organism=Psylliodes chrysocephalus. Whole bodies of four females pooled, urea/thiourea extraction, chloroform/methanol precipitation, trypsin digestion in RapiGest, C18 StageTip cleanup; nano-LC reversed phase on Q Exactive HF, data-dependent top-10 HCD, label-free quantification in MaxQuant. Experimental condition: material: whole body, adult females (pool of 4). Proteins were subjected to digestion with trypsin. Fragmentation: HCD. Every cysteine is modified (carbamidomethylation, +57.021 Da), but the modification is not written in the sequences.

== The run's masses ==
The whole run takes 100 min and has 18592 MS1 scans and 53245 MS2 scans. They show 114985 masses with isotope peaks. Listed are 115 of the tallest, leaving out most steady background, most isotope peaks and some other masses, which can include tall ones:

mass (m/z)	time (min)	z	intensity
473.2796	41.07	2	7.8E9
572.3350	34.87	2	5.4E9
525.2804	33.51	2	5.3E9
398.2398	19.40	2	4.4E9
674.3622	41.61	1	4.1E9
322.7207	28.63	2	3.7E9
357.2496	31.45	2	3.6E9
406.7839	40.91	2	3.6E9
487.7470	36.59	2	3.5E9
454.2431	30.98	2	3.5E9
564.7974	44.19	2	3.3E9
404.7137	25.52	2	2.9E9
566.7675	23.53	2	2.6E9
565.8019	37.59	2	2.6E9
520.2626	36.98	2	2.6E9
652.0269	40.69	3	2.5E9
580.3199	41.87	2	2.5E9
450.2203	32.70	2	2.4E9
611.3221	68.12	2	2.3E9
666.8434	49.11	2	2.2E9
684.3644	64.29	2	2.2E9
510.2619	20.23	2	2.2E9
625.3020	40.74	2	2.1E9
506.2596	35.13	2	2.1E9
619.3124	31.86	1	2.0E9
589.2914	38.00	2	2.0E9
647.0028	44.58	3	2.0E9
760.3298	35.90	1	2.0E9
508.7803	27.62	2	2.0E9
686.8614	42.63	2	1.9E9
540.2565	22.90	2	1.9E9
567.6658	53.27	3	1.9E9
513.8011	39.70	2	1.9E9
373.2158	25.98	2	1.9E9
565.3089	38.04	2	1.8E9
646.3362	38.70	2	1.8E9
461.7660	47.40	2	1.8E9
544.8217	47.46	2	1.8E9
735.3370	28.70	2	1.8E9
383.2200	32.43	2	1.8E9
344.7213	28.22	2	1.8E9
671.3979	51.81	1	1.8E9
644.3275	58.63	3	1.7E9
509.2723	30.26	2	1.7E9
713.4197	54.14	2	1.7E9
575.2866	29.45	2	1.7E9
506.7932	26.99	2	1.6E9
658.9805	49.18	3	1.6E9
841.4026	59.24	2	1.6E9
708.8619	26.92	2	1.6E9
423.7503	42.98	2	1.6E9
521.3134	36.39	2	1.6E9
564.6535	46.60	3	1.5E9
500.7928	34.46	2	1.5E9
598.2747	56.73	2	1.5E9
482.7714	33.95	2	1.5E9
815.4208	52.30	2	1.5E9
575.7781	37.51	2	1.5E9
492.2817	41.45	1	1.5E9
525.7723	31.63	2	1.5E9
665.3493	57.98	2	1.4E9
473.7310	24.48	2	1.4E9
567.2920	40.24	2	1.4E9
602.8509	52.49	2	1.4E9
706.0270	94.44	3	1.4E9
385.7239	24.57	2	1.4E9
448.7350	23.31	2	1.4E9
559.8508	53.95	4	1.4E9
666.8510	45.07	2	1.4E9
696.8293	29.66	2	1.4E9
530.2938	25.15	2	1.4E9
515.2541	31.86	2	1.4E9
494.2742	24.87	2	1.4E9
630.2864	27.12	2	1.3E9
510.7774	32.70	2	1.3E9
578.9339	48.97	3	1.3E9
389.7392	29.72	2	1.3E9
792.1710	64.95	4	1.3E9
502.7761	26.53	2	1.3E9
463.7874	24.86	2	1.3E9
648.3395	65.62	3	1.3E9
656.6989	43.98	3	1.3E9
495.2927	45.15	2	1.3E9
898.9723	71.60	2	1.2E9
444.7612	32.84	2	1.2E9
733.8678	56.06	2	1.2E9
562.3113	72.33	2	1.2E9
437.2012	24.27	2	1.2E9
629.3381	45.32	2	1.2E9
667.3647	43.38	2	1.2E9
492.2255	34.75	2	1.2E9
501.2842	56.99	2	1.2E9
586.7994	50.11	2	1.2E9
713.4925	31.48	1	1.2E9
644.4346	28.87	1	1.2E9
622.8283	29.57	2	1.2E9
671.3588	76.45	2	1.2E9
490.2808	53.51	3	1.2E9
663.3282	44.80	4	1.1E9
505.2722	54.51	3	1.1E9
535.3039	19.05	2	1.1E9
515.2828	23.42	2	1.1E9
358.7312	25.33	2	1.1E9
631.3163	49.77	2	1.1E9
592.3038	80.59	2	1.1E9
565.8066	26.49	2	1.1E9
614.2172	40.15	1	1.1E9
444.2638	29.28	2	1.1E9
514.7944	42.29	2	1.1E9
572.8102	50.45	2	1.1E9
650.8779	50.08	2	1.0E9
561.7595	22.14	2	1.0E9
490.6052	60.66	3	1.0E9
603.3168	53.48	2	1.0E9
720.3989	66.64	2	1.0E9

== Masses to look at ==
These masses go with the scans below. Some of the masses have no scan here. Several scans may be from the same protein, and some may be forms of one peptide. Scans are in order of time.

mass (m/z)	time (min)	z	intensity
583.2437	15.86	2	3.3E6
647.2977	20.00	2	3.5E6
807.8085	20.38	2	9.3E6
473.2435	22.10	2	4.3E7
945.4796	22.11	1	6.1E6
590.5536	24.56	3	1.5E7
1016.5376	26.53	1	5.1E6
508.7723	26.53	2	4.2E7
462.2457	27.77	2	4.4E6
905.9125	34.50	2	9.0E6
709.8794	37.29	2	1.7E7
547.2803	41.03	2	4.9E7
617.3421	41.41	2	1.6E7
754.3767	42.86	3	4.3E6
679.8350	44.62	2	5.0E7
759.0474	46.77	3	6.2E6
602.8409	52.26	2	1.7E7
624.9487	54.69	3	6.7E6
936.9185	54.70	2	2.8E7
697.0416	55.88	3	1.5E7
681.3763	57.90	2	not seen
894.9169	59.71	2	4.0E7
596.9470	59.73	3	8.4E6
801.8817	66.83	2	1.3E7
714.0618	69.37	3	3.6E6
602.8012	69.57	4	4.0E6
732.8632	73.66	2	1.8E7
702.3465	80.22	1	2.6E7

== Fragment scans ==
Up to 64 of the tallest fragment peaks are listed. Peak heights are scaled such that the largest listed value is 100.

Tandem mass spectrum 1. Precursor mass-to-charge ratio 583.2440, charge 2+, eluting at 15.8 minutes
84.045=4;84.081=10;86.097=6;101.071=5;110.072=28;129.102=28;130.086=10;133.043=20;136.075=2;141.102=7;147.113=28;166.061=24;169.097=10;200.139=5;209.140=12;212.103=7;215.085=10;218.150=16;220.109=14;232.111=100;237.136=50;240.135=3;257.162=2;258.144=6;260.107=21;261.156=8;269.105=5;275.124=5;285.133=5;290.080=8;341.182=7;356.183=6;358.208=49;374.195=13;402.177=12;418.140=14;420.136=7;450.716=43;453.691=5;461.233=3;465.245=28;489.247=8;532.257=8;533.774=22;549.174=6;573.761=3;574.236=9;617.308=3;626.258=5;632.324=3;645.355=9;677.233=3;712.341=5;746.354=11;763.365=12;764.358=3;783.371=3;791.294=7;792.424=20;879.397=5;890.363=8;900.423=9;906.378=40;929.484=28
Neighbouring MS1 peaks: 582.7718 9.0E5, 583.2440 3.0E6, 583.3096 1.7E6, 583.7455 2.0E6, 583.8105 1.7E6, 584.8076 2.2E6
Labelled peaks:
147.113 → y1 +K
261.156 → y2 +N
358.208 → y3 +P
489.247 → y4 +M
617.308 → y5 +Q
746.354 → y6 +E
906.378 → y7 +C
453.691 → y7 2+
260.107 → b2 +CV
420.136 → b3 +C
549.174 → b4 +E
677.233 → b5 +Q
129.102 → y1-H2O
130.086 → y1-NH3
341.182 → y3-NH3
133.043 → a1
232.111 → a2
574.236 → parent-H2O 2+
418.140 → internal CEQ
84.045 → imm. E-H2O
84.081 → imm. K-NH3
101.071 → imm. Q
Match: CVCEQMPNK
How sure: 99%
Protein: SMB domain-containing protein (PSYICH_LOCUS1891, A0A9P0CIX3)
Probable second peptide in the scan: VHHFLANEAK (2+, m/z 583.31): y2 218.150, b2 237.136, b3 374.195, y4 461.233, y6 645.355, y7 792.424, y8 929.484

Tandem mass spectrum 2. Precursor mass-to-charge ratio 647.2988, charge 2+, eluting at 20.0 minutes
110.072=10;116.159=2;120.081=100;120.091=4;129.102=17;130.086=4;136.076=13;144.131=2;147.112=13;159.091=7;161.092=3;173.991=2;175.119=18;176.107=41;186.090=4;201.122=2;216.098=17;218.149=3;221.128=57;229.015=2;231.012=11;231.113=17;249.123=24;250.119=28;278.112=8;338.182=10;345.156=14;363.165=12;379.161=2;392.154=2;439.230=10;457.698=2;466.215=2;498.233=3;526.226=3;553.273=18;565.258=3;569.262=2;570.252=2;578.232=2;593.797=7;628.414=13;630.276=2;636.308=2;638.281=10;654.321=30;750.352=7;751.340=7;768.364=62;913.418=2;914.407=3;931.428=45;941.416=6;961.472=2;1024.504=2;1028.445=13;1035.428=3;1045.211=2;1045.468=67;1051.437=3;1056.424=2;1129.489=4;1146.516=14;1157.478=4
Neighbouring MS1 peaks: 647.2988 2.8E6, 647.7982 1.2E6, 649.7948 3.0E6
Labelled peaks:
175.119 → y1 +R
338.182 → y2 +Y
439.230 → y3 +T
553.273 → y4 +N
654.321 → y5 +T
768.364 → y6 +N
931.428 → y7 +Y
466.215 → y7 2+
1045.468 → y8 +N
1146.516 → y9 +T
249.123 → b2 +FT
363.165 → b3 +N
526.226 → b4 +Y
636.308 → y5-H2O
750.352 → y6-H2O
751.340 → y6-NH3
913.418 → y7-H2O
914.407 → y7-NH3
1028.445 → y8-NH3
1129.489 → y9-NH3
231.113 → b2-H2O
345.156 → b3-H2O
221.128 → a2
498.233 → a4
216.098 → internal TN
250.119 → internal NY-CO
278.112 → internal NY
379.161 → internal TNY
392.154 → internal NYN
120.081 → imm. F
136.076 → imm. Y
Match: FTNYNTNTYR
How sure: 99%
Protein: CAP-Gly domain-containing protein (PSYICH_LOCUS9018, A0A9P0CV87)

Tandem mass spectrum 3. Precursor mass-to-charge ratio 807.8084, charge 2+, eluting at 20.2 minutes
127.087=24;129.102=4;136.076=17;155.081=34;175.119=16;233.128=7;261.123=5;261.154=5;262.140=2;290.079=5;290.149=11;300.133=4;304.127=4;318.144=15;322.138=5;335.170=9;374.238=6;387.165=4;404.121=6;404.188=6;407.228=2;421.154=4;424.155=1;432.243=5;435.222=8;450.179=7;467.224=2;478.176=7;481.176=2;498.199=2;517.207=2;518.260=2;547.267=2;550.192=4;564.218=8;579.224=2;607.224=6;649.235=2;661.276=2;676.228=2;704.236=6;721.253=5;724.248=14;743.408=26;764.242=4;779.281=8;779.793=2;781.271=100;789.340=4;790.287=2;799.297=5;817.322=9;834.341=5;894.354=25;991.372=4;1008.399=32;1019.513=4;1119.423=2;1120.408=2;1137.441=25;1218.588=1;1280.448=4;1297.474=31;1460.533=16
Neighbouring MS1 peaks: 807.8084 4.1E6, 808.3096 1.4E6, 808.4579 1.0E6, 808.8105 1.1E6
Labelled peaks:
175.119 → y1 +R
290.149 → y2 +D
404.188 → y3 +N
564.218 → y4 +C
724.248 → y5 +C
781.271 → y6 +G
894.354 → y7 +I
1008.399 → y8 +N
1137.441 → y9 +E
1297.474 → y10 +C
649.235 → y10 2+
1460.533 → y11 +Y
155.081 → b2 +GP
318.144 → b3 +Y
478.176 → b4 +C
607.224 → b5 +E
721.253 → b6 +N
834.341 → b7 +I
387.165 → y3-NH3
764.242 → y6-NH3
991.372 → y8-NH3
1119.423 → y9-H2O
1120.408 → y9-NH3
1280.448 → y10-NH3
300.133 → b3-H2O
704.236 → b6-NH3
817.322 → b7-NH3
127.087 → a2
450.179 → a4
579.224 → a5
799.297 → parent-NH3 2+
233.128 → internal PY-CO
261.123 → internal PY
290.079 → internal CE
404.121 → internal CEN
421.154 → internal PYC
517.207 → internal CENI
550.192 → internal PYCE
136.076 → imm. Y
Match: GPYCENIGCCNDR
How sure: 99%
Protein: SMB domain-containing protein (PSYICH_LOCUS1891, A0A9P0CIX3)

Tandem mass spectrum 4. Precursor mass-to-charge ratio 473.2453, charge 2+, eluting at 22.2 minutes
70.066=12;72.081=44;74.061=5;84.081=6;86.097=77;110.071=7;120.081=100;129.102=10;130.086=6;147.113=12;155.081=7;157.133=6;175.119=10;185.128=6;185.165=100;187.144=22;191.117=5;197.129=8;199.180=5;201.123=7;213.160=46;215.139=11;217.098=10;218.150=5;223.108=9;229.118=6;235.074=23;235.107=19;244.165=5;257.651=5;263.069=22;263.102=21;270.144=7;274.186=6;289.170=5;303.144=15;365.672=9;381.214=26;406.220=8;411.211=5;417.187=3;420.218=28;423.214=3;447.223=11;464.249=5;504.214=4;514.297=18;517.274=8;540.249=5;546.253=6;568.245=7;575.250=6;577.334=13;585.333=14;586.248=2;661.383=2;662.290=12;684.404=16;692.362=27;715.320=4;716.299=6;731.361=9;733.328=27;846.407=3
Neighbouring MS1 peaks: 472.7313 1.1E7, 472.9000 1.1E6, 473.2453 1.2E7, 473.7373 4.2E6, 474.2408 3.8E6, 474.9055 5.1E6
Labelled peaks:
303.144 → y2 +HF
417.187 → y3 +N
504.214 → y4 +S
575.250 → y5 +A
662.290 → y6 +S
733.328 → y7 +A
846.407 → y8 +L
213.160 → b2 +VL
715.320 → y7-H2O
716.299 → y7-NH3
185.165 → a2
157.133 → internal LA-CO
185.128 → internal LA
72.081 → imm. V
86.097 → imm. L/I
110.071 → imm. H
120.081 → imm. F
Match: VLASASNHF
How sure: 99%
Protein: SMB domain-containing protein (PSYICH_LOCUS1891, A0A9P0CIX3)

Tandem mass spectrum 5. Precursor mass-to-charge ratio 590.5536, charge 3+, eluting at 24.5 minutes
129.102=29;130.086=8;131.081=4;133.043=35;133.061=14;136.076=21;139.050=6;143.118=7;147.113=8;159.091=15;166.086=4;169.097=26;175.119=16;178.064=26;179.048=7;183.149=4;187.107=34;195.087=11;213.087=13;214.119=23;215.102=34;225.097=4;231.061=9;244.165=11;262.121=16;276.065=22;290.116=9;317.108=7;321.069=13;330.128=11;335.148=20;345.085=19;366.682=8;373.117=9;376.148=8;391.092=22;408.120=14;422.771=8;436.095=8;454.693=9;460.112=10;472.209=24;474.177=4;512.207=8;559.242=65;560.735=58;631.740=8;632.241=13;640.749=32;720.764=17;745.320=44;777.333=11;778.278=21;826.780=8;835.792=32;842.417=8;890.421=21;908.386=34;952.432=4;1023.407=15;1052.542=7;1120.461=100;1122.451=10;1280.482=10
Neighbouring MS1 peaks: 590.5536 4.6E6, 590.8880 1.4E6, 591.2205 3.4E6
Labelled peaks:
175.119 → y1 +R
335.148 → y2 +C
472.209 → y3 +H
559.242 → y4 +S
745.320 → y5 +W
908.386 → y6 +Y
454.693 → y6 2+
1023.407 → y7 +D
512.207 → y7 2+
1120.461 → y8 +P
560.735 → y8 2+
1280.482 → y9 +C
640.749 → y9 2+
720.764 → y10 2+ +C
778.278 → y11 2+ +D
835.792 → y12 2+ +D
215.102 → b2 +VD
330.128 → b3 +D
631.740 → y9-H2O 2+
632.241 → y9-NH3 2+
826.780 → y12-H2O 2+
187.107 → a2
213.087 → internal PD
225.097 → internal SH
231.061 → internal DD
276.065 → internal DC
321.069 → internal CC
373.117 → internal CPD
376.148 → internal PDY
391.092 → internal DDC
436.095 → internal DCC
133.043 → imm. C(cam)
136.076 → imm. Y
159.091 → imm. W
Match: VDDCCPDYWSHCR
How sure: 99%
Protein: SMB domain-containing protein (PSYICH_LOCUS1891, A0A9P0CIX3)

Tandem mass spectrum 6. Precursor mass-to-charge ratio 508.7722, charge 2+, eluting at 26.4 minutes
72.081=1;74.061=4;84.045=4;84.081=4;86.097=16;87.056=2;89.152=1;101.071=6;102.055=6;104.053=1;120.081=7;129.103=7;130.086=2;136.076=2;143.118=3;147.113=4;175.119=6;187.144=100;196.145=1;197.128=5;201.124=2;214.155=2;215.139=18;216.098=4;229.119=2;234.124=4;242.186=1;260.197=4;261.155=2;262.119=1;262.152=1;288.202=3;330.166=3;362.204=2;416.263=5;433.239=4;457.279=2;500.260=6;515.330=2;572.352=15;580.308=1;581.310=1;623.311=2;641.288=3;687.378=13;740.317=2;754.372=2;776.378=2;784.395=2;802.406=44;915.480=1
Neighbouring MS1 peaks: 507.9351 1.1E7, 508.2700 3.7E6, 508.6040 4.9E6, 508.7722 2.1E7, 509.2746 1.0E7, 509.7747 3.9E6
Labelled peaks:
175.119 → y1 +R
288.202 → y2 +L
416.263 → y3 +Q
515.330 → y4 +V
572.352 → y5 +G
687.378 → y6 +D
802.406 → y7 +D
215.139 → b2 +TL
330.166 → b3 +D
784.395 → y7-H2O
197.128 → b2-H2O
74.061 → a1
187.144 → a2
500.260 → parent-NH3 2+
201.124 → internal LD-CO
229.119 → internal LD
72.081 → imm. V
84.045 → imm. Q-NH3
86.097 → imm. L/I
101.071 → imm. Q
Match: TLDDGVQLR
How sure: 99%
Protein: SMB domain-containing protein (PSYICH_LOCUS1891, A0A9P0CIX3)
Probable second peptide in the scan: KLSQIENEFATNK (3+, m/z 507.94): y1 147.113, b2 242.186, y2 261.155, y3 362.204, y4 433.239, b4 457.279, y5 580.308

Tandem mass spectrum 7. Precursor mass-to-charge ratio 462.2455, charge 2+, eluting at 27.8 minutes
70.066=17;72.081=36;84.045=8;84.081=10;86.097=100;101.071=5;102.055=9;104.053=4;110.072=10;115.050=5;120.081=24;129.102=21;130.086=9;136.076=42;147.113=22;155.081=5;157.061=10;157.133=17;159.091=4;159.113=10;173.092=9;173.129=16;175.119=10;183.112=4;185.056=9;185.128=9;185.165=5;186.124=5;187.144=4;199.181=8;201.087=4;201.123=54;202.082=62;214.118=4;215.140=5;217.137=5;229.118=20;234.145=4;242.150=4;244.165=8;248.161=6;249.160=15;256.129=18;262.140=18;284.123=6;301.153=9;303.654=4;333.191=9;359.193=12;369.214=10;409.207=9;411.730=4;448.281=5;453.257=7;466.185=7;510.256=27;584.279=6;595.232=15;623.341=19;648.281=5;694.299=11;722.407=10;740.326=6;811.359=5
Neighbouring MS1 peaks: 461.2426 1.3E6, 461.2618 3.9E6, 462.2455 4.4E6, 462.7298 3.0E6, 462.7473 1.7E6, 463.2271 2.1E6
Labelled peaks:
147.113 → y1 +K
262.140 → y2 +D
409.207 → y3 +F
510.256 → y4 +T
623.341 → y5 +L
722.407 → y6 +V
202.082 → b2 +SN
301.153 → b3 +V
129.102 → y1-H2O
130.086 → y1-NH3
185.056 → b2-NH3
284.123 → b3-NH3
186.124 → internal NV-CO
187.144 → internal LT-CO
214.118 → internal NV
215.140 → internal LT
72.081 → imm. V
84.081 → imm. K-NH3
86.097 → imm. L/I
120.081 → imm. F
Match: SNVLTFDK
How sure: 99%
Protein: SAFB-like transcription modulator (PSYICH_LOCUS4544, A0A9P0CJP8)

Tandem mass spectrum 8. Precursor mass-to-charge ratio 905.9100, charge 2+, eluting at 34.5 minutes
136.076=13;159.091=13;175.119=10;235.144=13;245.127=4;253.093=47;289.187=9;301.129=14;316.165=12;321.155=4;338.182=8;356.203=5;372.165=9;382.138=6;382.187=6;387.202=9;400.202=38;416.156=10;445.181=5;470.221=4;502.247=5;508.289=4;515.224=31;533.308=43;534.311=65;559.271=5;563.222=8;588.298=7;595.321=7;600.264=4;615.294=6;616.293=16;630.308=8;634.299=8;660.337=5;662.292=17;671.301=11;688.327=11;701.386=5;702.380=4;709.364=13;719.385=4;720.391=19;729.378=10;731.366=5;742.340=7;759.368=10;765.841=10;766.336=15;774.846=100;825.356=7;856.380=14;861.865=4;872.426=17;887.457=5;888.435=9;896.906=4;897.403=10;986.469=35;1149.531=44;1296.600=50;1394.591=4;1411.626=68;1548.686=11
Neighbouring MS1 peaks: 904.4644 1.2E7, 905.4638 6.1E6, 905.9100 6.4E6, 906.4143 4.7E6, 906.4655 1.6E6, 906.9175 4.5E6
Labelled peaks:
175.119 → y1 +R
338.182 → y2 +Y
508.289 → y4 +GI
595.321 → y5 +S
709.364 → y6 +N
872.426 → y7 +Y
986.469 → y8 +N
1149.531 → y9 +Y
1296.600 → y10 +F
1411.626 → y11 +D
1548.686 → y12 +H
774.846 → y12 2+
856.380 → y13 2+ +Y
400.202 → b3 +VYH
515.224 → b4 +D
662.292 → b5 +F
825.356 → b6 +Y
321.155 → y2-NH3
1394.591 → y11-NH3
765.841 → y12-H2O 2+
766.336 → y12-NH3 2+
245.127 → b2-H2O
382.187 → b3-H2O
235.144 → a2
634.299 → a5
896.906 → parent-H2O 2+
897.403 → parent-NH3 2+
253.093 → internal HD
301.129 → internal YH
416.156 → internal YHD
563.222 → internal YHDF
136.076 → imm. Y
Match: VYHDFYNYNSGIYR
How sure: 99%
Protein: SMB domain-containing protein (PSYICH_LOCUS1891, A0A9P0CIX3)

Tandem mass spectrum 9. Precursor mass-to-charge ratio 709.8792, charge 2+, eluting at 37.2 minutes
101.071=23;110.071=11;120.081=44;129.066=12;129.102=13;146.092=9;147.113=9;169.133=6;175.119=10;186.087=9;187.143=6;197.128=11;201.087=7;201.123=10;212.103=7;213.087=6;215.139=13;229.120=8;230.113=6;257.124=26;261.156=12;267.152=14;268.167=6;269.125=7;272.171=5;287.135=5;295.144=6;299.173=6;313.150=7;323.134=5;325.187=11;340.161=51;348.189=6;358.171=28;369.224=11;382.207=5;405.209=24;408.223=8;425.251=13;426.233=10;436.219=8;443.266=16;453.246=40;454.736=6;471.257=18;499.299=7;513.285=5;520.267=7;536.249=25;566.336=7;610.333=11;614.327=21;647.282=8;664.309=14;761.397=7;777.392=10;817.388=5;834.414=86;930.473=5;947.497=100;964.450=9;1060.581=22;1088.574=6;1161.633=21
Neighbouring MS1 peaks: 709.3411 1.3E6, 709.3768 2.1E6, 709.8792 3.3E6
Labelled peaks:
147.113 → y1 +K
261.156 → y2 +N
536.249 → y4 +QM[Oxidation]
664.309 → y5 +Q
834.414 → y7 +IG
947.497 → y8 +L
471.257 → b4
129.102 → y1-H2O
647.282 → y5-NH3
817.388 → y7-NH3
930.473 → y8-NH3
325.187 → b3-NH3
453.246 → b4-H2O
566.336 → b5-H2O
299.173 → internal IGQ
101.071 → imm. Q
Match: NVKELIGQQM[Oxidation]NK as its M+1 isotope
How sure: 80%

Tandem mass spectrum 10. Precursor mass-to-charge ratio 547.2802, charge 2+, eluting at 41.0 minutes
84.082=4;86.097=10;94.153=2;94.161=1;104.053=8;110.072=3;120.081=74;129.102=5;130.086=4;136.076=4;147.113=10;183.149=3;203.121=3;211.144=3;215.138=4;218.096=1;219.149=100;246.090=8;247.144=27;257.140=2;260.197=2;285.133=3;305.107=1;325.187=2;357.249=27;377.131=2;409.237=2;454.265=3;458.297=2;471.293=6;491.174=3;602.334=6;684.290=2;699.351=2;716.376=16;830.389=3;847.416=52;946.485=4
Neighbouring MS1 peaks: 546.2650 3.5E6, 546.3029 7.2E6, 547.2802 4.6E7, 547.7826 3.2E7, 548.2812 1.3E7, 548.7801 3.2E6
Labelled peaks:
147.113 → y1 +K
260.197 → y2 +I
357.249 → y3 +P
471.293 → y4 +N
602.334 → y5 +M
716.376 → y6 +N
847.416 → y7 +M
946.485 → y8 +V
247.144 → b2 +FV
129.102 → y1-H2O
130.086 → y1-NH3
454.265 → y4-NH3
699.351 → y6-NH3
830.389 → y7-NH3
219.149 → a2
183.149 → internal PI-CO
211.144 → internal PI
218.096 → internal MN-CO
246.090 → internal MN
325.187 → internal NPI
377.131 → internal MNM
491.174 → internal MNMN
84.082 → imm. K-NH3
86.097 → imm. L/I
104.053 → imm. M
120.081 → imm. F
Match: FVMNMNPIK
How sure: 99%
Protein: SMB domain-containing protein (PSYICH_LOCUS1891, A0A9P0CIX3)

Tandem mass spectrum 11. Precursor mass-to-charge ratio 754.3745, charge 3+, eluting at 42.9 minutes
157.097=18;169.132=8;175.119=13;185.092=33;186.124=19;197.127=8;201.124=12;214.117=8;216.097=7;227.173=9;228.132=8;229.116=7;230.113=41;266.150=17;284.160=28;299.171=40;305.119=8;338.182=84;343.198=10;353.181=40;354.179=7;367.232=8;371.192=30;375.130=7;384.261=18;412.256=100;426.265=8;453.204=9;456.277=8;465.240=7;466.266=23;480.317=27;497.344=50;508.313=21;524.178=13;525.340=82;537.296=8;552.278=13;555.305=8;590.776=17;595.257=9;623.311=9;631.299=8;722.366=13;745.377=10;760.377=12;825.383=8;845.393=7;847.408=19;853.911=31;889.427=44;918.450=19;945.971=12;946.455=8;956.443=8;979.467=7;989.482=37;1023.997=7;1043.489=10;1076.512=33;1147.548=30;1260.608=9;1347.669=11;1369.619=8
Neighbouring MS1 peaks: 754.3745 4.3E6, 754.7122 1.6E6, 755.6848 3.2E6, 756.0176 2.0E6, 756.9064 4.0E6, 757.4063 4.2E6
Labelled peaks:
175.119 → y1 +R
338.182 → y2 +Y
453.204 → y3 +D
552.278 → y4 +V
623.311 → y5 +A
760.377 → y6 +H
847.408 → y7 +S
918.450 → y8 +A
989.482 → y9 +A
1076.512 → y10 +S
1147.548 → y11 +A
1347.669 → y13 +SL
853.911 → y17 2+
889.427 → y18 2+ +A
945.971 → y19 2+ +I
185.092 → b2 +SP
284.160 → b3 +V
371.192 → b4 +S
845.393 → y17-NH3 2+
266.150 → b3-H2O
353.181 → b4-H2O
466.266 → b5-H2O
537.296 → b6-H2O
157.097 → a2
343.198 → a4
169.132 → internal PV-CO
197.127 → internal PV
201.124 → internal SI
216.097 → internal NT
230.113 → internal ASA
Match: SPVSIAGSNTSLASAASHAVDYR
How sure: 99%
Protein: CAP-Gly domain-containing protein (PSYICH_LOCUS9018, A0A9P0CV87)

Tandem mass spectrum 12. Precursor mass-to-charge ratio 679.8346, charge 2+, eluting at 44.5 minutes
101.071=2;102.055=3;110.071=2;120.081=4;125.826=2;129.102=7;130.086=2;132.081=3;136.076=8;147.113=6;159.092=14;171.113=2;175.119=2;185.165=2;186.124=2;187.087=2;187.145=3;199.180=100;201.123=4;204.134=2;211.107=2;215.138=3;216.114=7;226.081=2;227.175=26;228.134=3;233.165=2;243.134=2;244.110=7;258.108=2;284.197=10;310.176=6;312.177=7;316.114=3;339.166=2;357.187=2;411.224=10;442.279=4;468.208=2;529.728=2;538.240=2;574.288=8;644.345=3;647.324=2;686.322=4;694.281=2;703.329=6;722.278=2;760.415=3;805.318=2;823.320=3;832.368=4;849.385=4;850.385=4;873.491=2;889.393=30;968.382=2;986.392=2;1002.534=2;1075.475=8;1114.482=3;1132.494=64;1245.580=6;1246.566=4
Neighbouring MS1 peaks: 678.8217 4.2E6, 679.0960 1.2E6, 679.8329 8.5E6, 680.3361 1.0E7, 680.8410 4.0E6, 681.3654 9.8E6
Labelled peaks:
147.113 → y1 +K
310.176 → y2 +Y
411.224 → y3 +T
574.288 → y4 +Y
703.329 → y5 +E
832.368 → y6 +E
889.393 → y7 +G
1075.475 → y8 +W
538.240 → y8 2+
1132.494 → y9 +G
1245.580 → y10 +I
227.175 → b2 +II
284.197 → b3 +G
129.102 → y1-H2O
130.086 → y1-NH3
529.728 → y8-NH3 2+
1114.482 → y9-H2O
199.180 → a2
171.113 → internal IG
216.114 → internal GW-CO
244.110 → internal GW
316.114 → internal GEE
102.055 → imm. E
136.076 → imm. Y
159.092 → imm. W
Match: IIGWGEEYTYK
How sure: 99%
Protein: SMB domain-containing protein (PSYICH_LOCUS1891, A0A9P0CIX3)

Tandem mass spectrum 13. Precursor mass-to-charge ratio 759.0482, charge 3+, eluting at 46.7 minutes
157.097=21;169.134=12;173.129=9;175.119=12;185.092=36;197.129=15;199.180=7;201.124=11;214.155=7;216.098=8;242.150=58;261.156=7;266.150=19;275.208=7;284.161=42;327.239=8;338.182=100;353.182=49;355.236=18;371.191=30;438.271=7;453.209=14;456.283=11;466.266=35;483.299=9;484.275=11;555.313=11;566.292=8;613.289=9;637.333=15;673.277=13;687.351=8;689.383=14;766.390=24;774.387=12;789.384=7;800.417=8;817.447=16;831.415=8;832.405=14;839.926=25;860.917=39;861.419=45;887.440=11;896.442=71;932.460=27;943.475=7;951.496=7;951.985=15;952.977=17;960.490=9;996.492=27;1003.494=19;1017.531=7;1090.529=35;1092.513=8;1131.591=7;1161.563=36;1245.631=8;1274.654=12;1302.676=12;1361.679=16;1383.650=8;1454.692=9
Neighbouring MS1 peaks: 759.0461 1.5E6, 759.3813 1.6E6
Labelled peaks: none made
Match: no reliable match

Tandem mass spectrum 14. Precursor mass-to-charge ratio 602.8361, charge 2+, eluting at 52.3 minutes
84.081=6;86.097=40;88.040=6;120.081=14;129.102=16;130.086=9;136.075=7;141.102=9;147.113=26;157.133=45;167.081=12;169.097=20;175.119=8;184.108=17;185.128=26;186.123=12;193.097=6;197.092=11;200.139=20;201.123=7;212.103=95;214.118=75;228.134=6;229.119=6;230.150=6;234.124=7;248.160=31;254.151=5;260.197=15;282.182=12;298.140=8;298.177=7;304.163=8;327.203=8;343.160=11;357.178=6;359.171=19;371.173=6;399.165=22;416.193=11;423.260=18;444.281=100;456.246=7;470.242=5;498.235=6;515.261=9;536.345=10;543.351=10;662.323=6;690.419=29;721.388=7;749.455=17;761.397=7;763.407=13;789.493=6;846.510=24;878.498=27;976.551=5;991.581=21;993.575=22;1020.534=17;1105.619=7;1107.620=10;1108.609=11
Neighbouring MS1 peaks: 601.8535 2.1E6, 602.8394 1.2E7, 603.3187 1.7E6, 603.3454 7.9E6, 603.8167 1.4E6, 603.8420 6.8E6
Labelled peaks:
147.113 → y1 +K
248.160 → y2 +T
444.281 → y4 +PV
543.351 → y5 +V
690.419 → y6 +F
789.493 → y7 +V
846.510 → y8 +G
993.575 → y9 +F
1107.620 → y10 +N
212.103 → b2 +PN
359.171 → b3 +F
416.193 → b4 +G
515.261 → b5 +V
662.323 → b6 +F
761.397 → b7 +V
129.102 → y1-H2O
130.086 → y1-NH3
230.150 → y2-H2O
976.551 → y9-NH3
399.165 → b4-NH3
498.235 → b5-NH3
184.108 → a2
201.123 → internal VT
298.177 → internal PVT
304.163 → internal FGV
84.081 → imm. K-NH3
120.081 → imm. F
Match: PNFGVFVPVTK
How sure: 90%
Protein: CAP-Gly domain-containing protein (PSYICH_LOCUS9018, A0A9P0CV87)

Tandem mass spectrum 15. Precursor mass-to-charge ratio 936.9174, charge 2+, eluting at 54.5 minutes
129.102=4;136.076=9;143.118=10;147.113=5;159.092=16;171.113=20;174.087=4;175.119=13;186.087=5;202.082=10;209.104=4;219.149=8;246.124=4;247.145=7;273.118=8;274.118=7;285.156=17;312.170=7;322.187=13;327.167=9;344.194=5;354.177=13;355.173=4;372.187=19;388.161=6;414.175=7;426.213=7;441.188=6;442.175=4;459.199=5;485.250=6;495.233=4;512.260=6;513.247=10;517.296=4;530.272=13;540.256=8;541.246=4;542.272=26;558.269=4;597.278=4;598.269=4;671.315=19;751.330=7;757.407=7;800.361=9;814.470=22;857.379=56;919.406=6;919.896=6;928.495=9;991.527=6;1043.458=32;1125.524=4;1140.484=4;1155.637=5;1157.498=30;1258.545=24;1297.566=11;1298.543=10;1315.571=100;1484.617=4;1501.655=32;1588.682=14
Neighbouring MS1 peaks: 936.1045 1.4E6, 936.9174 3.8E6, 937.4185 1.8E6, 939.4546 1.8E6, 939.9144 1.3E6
Labelled peaks:
175.119 → y1 +R
322.187 → y2 +F
485.250 → y3 +Y
542.272 → y4 +G
671.315 → y5 +E
800.361 → y6 +E
857.379 → y7 +G
1043.458 → y8 +W
1157.498 → y9 +N
1258.545 → y10 +T
1315.571 → y11 +G
1501.655 → y12 +W
751.330 → y12 2+
1588.682 → y13 +S
171.113 → b2 +VA
285.156 → b3 +N
372.187 → b4 +S
558.269 → b5 +W
1140.484 → y9-NH3
1297.566 → y11-H2O
1298.543 → y11-NH3
1484.617 → y12-NH3
354.177 → b4-H2O
540.256 → b5-H2O
541.246 → b5-NH3
597.278 → b6-H2O
143.118 → a2
344.194 → a4
530.272 → a5
174.087 → internal NS-CO
186.087 → internal AN
202.082 → internal NS
246.124 → internal SW-CO
273.118 → internal ANS
274.118 → internal SW
388.161 → internal NSW
459.199 → internal ANSW
136.076 → imm. Y
159.092 → imm. W
Match: VANSWGTNWGEEGYFR
How sure: 99%
Protein: SMB domain-containing protein (PSYICH_LOCUS1891, A0A9P0CIX3)

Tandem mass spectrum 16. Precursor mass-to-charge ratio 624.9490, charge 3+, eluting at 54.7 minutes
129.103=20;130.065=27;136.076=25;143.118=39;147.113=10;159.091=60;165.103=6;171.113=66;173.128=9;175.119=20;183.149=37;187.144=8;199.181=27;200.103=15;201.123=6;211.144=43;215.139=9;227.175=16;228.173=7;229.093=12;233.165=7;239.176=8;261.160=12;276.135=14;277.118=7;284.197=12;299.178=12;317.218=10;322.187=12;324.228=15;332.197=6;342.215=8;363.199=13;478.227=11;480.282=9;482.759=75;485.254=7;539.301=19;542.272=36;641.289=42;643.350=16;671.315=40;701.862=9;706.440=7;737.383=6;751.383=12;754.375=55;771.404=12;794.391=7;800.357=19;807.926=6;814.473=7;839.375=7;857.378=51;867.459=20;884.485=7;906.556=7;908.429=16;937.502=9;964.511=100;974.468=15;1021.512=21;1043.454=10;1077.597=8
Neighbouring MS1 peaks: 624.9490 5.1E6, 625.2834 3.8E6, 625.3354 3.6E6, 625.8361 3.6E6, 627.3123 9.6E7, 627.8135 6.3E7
The same neutral mass as scan 15, in a different charge state and at about the same time. Recurring here: that scan's y1, y2, y3, y4, y5, y6, y7 and y8.
Labelled peaks:
175.119 → y1 +R
322.187 → y2 +F
485.254 → y3 +Y
542.272 → y4 +G
671.315 → y5 +E
800.357 → y6 +E
857.378 → y7 +G
1043.454 → y8 +W
171.113 → b2 +VA
839.375 → y7-H2O
143.118 → a2
136.076 → imm. Y
159.091 → imm. W
Match: VANSWGTNWGEEGYFR
How sure: 99%
Protein: SMB domain-containing protein (PSYICH_LOCUS1891, A0A9P0CIX3)

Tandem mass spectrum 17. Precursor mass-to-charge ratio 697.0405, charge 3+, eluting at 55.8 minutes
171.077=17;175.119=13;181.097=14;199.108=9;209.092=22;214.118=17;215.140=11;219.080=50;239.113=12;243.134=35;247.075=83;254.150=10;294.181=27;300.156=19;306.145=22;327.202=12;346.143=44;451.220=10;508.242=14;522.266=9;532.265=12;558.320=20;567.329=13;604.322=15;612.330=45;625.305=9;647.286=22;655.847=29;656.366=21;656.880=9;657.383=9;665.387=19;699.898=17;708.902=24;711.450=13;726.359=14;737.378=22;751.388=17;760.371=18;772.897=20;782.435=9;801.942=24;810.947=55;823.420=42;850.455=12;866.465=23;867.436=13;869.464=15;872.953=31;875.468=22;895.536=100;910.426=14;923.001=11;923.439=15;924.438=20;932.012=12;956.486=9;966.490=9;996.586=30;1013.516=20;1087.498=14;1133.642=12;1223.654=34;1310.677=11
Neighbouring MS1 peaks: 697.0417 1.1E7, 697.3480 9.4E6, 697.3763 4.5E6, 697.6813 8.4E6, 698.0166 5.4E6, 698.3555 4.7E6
Labelled peaks:
175.119 → y1 +R
711.450 → y6
895.536 → y8 +PS
996.586 → y9 +T
1133.642 → y10 +H
567.329 → y10 2+
665.387 → y12 2+ +PV
708.902 → y13 2+ +S
782.435 → y14 2+ +F
810.947 → y15 2+ +G
875.468 → y16 2+ +E
932.012 → y17 2+ +L
558.320 → y10-H2O 2+
699.898 → y13-H2O 2+
801.942 → y15-H2O 2+
866.465 → y16-H2O 2+
923.001 → y17-H2O 2+
209.092 → b2-H2O
451.220 → b4-H2O
508.242 → b5-H2O
199.108 → a2
300.156 → internal LEG
327.202 → internal VNI
Match: EPLEGFSPVHTPSPVNIIR
How sure: 99%
Protein: CAP-Gly domain-containing protein (PSYICH_LOCUS9018, A0A9P0CV87)

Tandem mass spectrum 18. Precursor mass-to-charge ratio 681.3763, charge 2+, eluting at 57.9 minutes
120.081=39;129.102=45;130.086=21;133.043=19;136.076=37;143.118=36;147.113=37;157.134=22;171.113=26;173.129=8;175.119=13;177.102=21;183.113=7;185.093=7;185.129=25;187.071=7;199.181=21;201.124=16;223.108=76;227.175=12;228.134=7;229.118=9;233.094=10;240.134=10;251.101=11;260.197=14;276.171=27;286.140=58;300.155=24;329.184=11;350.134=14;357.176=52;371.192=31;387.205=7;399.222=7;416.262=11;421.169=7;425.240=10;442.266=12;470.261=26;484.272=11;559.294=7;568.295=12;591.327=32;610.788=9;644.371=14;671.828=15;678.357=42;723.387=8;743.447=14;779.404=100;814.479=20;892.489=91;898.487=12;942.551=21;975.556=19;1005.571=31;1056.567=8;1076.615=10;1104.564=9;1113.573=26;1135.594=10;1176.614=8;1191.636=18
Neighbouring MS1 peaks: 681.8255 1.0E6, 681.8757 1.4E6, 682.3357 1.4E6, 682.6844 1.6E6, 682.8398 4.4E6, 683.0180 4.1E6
Labelled peaks:
175.119 → y1 +R
591.327 → y5
678.357 → y6 +S
779.404 → y7 +T
892.489 → y8 +L
1005.571 → y9 +L
1076.615 → y10 +A
1191.636 → y11 +D
171.113 → b2 +AV
286.140 → b3 +D
357.176 → b4 +A
470.261 → b5 +L
143.118 → a2
329.184 → a4
442.266 → a5
157.134 → internal AL-CO
185.093 → internal SP
185.129 → internal AL
187.071 → internal DA
199.181 → internal LL-CO
227.175 → internal LL
300.155 → internal DAL
399.222 → internal VDAL
120.081 → imm. F
Match: AVDALLTSPFATR
How sure: 99%
Protein: Translocation protein SEC62 (PSYICH_LOCUS7613, A0A9P0CQQ7)

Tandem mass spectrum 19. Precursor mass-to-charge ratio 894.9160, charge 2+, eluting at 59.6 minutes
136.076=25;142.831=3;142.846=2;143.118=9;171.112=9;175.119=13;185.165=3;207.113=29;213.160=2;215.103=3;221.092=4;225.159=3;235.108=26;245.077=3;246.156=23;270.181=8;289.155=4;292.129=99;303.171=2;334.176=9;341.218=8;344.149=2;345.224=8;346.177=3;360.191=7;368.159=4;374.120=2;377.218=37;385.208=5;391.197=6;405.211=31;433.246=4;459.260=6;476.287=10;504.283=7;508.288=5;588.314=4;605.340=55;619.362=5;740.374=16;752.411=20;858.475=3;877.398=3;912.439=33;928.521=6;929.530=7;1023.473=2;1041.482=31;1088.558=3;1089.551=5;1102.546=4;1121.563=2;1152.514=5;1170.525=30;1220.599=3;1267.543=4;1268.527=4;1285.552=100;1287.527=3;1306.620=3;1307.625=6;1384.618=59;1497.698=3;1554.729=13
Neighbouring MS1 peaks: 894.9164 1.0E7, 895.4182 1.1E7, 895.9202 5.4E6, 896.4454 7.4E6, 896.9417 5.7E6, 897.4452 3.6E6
Labelled peaks:
175.119 → y1 +R
246.156 → y2 +A
345.224 → y3 +V
508.288 → y4 +Y
605.340 → y5 +P
752.411 → y6 +F
912.439 → y7 +C
1041.482 → y8 +E
1170.525 → y9 +E
1285.552 → y10 +D
1384.618 → y11 +V
1497.698 → y12 +L
1554.729 → y13 +G
235.108 → b2 +AY
292.129 → b3 +G
405.211 → b4 +L
504.283 → b5 +V
877.398 → b8 +DEE
588.314 → y5-NH3
1023.473 → y8-H2O
1152.514 → y9-H2O
1267.543 → y10-H2O
1268.527 → y10-NH3
207.113 → a2
377.218 → a4
476.287 → a5
143.118 → internal GL-CO
171.112 → internal GL
185.165 → internal LV-CO
213.160 → internal LV
215.103 → internal VD
221.092 → internal YG
245.077 → internal DE
270.181 → internal GLV
334.176 → internal YGL
360.191 → internal PYV
374.120 → internal DEE
385.208 → internal GLVD
433.246 → internal YGLV
136.076 → imm. Y
Match: AYGLVDEECFPYVAR
How sure: 99%
Protein: SMB domain-containing protein (PSYICH_LOCUS1891, A0A9P0CIX3)
Probable second peptide in the scan: FGYLSMCPTNIGTGIR (2+, m/z 893.93): b3 368.159, y9 928.521, y10 1088.558, y12 1306.620

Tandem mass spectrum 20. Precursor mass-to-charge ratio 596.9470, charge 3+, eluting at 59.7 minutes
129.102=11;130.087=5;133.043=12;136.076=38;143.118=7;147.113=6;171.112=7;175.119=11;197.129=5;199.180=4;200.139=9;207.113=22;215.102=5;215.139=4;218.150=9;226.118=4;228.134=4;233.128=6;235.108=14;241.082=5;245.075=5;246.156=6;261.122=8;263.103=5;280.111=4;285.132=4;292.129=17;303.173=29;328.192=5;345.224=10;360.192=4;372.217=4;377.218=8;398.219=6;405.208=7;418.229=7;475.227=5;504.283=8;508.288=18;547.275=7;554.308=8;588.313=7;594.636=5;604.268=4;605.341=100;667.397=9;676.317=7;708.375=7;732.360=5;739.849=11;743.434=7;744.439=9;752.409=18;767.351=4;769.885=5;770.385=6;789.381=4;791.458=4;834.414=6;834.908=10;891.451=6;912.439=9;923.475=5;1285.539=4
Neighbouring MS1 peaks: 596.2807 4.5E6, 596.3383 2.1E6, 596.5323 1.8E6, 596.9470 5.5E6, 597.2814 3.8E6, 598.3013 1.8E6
Same neutral mass as scan 19, at another charge and at about the same time. Shared peaks include that scan's b5, y1, y2, y3, y4, y5, y6 and y7.
Labelled peaks:
175.119 → y1 +R
246.156 → y2 +A
345.224 → y3 +V
508.288 → y4 +Y
605.341 → y5 +P
303.173 → y5 2+
752.409 → y6 +F
912.439 → y7 +C
235.108 → b2 +AY
292.129 → b3 +G
504.283 → b5 +LV
588.313 → y5-NH3
207.113 → a2
143.118 → internal GL-CO
171.112 → internal GL
215.102 → internal VD
233.128 → internal PY-CO
245.075 → internal DE
261.122 → internal PY
360.192 → internal PYV
133.043 → imm. C(cam)
136.076 → imm. Y
Match: AYGLVDEECFPYVAR
How sure: 99%
Protein: SMB domain-containing protein (PSYICH_LOCUS1891, A0A9P0CIX3)

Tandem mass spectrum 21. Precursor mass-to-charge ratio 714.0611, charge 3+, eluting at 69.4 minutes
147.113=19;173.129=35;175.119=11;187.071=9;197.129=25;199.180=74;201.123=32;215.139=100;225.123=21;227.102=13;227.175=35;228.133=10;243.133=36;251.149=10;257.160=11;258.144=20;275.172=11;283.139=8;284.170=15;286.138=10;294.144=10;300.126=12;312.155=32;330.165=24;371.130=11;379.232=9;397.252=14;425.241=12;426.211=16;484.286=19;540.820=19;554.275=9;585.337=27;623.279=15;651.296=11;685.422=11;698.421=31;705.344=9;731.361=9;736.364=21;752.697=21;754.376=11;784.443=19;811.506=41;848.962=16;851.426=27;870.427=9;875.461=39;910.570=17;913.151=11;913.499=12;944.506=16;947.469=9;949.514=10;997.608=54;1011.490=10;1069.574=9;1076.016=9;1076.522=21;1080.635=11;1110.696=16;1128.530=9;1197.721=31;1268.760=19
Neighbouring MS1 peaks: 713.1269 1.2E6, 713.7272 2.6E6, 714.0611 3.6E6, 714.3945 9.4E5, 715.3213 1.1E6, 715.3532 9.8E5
Labelled peaks:
147.113 → y1 +K
284.170 → y2 +H
397.252 → y3 +L
484.286 → y4 +S
585.337 → y5 +T
698.421 → y6 +L
811.506 → y7 +L
910.570 → y8 +V
997.608 → y9 +S
1110.696 → y10 +I
1197.721 → y11 +S
1268.760 → y12 +A
784.443 → y15 2+ +GNQ
848.962 → y16 2+ +E
243.133 → b2 +EL
330.165 → b3 +S
225.123 → b2-H2O
312.155 → b3-H2O
425.241 → b4-H2O
554.275 → b5-H2O
1011.490 → b10-H2O
215.139 → a2
173.129 → internal LS-CO
187.071 → internal EG
199.180 → internal LL-CO
201.123 → internal LS
227.175 → internal LL
251.149 → internal LH
Match: ELSLEGNQASISVLLTSLHK as its M+1 isotope
How sure: 99%
Protein: CAP-Gly domain-containing protein (PSYICH_LOCUS9018, A0A9P0CV87)

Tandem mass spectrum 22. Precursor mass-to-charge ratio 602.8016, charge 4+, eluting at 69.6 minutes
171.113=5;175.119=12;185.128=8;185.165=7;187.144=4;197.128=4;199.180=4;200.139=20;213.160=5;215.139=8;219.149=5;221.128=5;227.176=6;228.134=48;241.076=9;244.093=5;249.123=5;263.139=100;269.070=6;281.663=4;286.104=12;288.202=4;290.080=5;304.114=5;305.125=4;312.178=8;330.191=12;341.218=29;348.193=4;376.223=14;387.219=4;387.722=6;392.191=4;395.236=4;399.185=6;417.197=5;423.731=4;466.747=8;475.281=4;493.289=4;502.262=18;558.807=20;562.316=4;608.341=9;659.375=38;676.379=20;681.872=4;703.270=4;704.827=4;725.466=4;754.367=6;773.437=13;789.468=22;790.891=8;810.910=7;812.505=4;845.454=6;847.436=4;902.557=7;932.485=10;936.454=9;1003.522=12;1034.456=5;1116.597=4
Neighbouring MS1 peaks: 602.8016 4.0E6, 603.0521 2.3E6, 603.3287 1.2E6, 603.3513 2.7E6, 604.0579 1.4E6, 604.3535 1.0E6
Labelled peaks:
175.119 → y1 +R
312.178 → y2 +H
562.316 → y4 +HI
281.663 → y4 2+
659.375 → y5 +P
330.191 → y5 2+
845.454 → y6 +W
932.485 → y7 +S
466.747 → y7 2+
1003.522 → y8 +A
502.262 → y8 2+
1116.597 → y9 +I
558.807 → y9 2+
608.341 → y10 2+ +V
681.872 → y11 2+ +F
171.113 → b2 +GI
703.270 → b6
348.193 → internal TFV
Match: GINECEIETFVIASWPHIHR
How sure: 99%
Protein: SMB domain-containing protein (PSYICH_LOCUS1891, A0A9P0CIX3)

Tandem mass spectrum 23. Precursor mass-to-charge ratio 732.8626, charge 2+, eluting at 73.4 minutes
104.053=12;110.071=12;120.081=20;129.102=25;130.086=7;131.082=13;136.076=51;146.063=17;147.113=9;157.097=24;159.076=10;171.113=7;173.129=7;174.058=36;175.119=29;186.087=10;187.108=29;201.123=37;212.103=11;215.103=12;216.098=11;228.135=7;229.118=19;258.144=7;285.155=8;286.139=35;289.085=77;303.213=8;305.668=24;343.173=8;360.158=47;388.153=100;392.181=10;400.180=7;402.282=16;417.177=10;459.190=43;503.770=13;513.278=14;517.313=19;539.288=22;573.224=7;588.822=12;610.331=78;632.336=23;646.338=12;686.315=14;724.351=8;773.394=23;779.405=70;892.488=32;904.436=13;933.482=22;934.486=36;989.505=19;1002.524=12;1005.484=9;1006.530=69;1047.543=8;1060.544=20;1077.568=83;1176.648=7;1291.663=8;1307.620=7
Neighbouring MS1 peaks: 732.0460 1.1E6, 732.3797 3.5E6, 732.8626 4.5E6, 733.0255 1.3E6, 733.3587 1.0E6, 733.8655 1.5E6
Labelled peaks:
175.119 → y1 +R
303.213 → y2 +K
402.282 → y3 +V
517.313 → y4 +D
632.336 → y5 +D
779.405 → y6 +F
892.488 → y7 +L
1006.530 → y8 +N
503.770 → y8 2+
1077.568 → y9 +A
539.288 → y9 2+
1176.648 → y10 +V
588.822 → y10 2+
1291.663 → y11 +D
646.338 → y11 2+
174.058 → b1 +[Acetyl]-M
289.085 → b2 +D
388.153 → b3 +V
459.190 → b4 +A
686.315 → b6 +NL
989.505 → y8-NH3
1060.544 → y9-NH3
146.063 → a1
360.158 → a3
724.351 → parent-NH3 2+
171.113 → internal VA
186.087 → internal AN
187.108 → internal DV-CO
215.103 → internal DV
228.135 → internal NL
285.155 → internal VAN
286.139 → internal DVA
400.180 → internal DVAN
104.053 → imm. M
120.081 → imm. F
Match: [Acetyl]-MDVANLFDDVKR
How sure: 99%
Protein: Signal peptidase complex catalytic subunit SEC11 (PSYICH_LOCUS2828, A0A9P0G3U2)

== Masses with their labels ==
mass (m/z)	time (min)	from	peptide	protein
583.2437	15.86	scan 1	CVCEQMPNK	SMB domain-containing protein (A0A9P0CIX3)
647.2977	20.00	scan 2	FTNYNTNTYR	CAP-Gly domain-containing protein (A0A9P0CV87)
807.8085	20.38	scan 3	GPYCENIGCCNDR	SMB domain-containing protein (A0A9P0CIX3)
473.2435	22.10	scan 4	VLASASNHF	SMB domain-containing protein (A0A9P0CIX3)
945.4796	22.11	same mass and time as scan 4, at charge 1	VLASASNHF	SMB domain-containing protein (A0A9P0CIX3)
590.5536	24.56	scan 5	VDDCCPDYWSHCR	SMB domain-containing protein (A0A9P0CIX3)
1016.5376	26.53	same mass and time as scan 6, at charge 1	TLDDGVQLR	SMB domain-containing protein (A0A9P0CIX3)
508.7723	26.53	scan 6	TLDDGVQLR	SMB domain-containing protein (A0A9P0CIX3)
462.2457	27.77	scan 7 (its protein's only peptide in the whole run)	SNVLTFDK	SAFB-like transcription modulator (A0A9P0CJP8) (rests on one peptide)
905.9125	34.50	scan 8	VYHDFYNYNSGIYR	SMB domain-containing protein (A0A9P0CIX3)
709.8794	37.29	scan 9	NVKELIGQQM[Oxidation]NK as its M+1 isotope (uncertain)	-
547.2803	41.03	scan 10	FVMNMNPIK	SMB domain-containing protein (A0A9P0CIX3)
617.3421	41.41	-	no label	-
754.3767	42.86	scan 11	SPVSIAGSNTSLASAASHAVDYR	CAP-Gly domain-containing protein (A0A9P0CV87)
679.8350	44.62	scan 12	IIGWGEEYTYK	SMB domain-containing protein (A0A9P0CIX3)
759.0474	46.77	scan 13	no label	-
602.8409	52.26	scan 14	PNFGVFVPVTK	CAP-Gly domain-containing protein (A0A9P0CV87)
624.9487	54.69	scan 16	VANSWGTNWGEEGYFR	SMB domain-containing protein (A0A9P0CIX3)
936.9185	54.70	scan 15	VANSWGTNWGEEGYFR	SMB domain-containing protein (A0A9P0CIX3)
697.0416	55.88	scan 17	EPLEGFSPVHTPSPVNIIR	CAP-Gly domain-containing protein (A0A9P0CV87)
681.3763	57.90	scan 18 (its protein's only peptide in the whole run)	AVDALLTSPFATR	Translocation protein SEC62 (A0A9P0CQQ7) (rests on one peptide)
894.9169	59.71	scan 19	AYGLVDEECFPYVAR	SMB domain-containing protein (A0A9P0CIX3)
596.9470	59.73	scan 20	AYGLVDEECFPYVAR	SMB domain-containing protein (A0A9P0CIX3)
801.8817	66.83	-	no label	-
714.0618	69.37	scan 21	ELSLEGNQASISVLLTSLHK as its M+1 isotope	CAP-Gly domain-containing protein (A0A9P0CV87)
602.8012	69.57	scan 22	GINECEIETFVIASWPHIHR	SMB domain-containing protein (A0A9P0CIX3)
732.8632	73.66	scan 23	[Acetyl]-MDVANLFDDVKR	Signal peptidase complex catalytic subunit SEC11 (A0A9P0G3U2)
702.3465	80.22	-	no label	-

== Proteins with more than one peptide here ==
- Scans 1, 3, 4, 5, 6, 8, 10, 12, 15, 16, 19, 20 and 22: 11 peptides of SMB domain-containing protein (PSYICH_LOCUS1891, A0A9P0CIX3). These scans cover residues 34-46, 70-82, 120-128, 170-178, 187-195, 284-298, 356-369, 386-396, 404-419, 423-442 and 444-452 of its 452 residues.
- Scans 2, 11, 14, 17 and 21: 5 peptides of CAP-Gly domain-containing protein (PSYICH_LOCUS9018, A0A9P0CV87). These scans cover residues 38-47, 162-180, 196-218, 275-285 and 514-533 of its 1689 residues.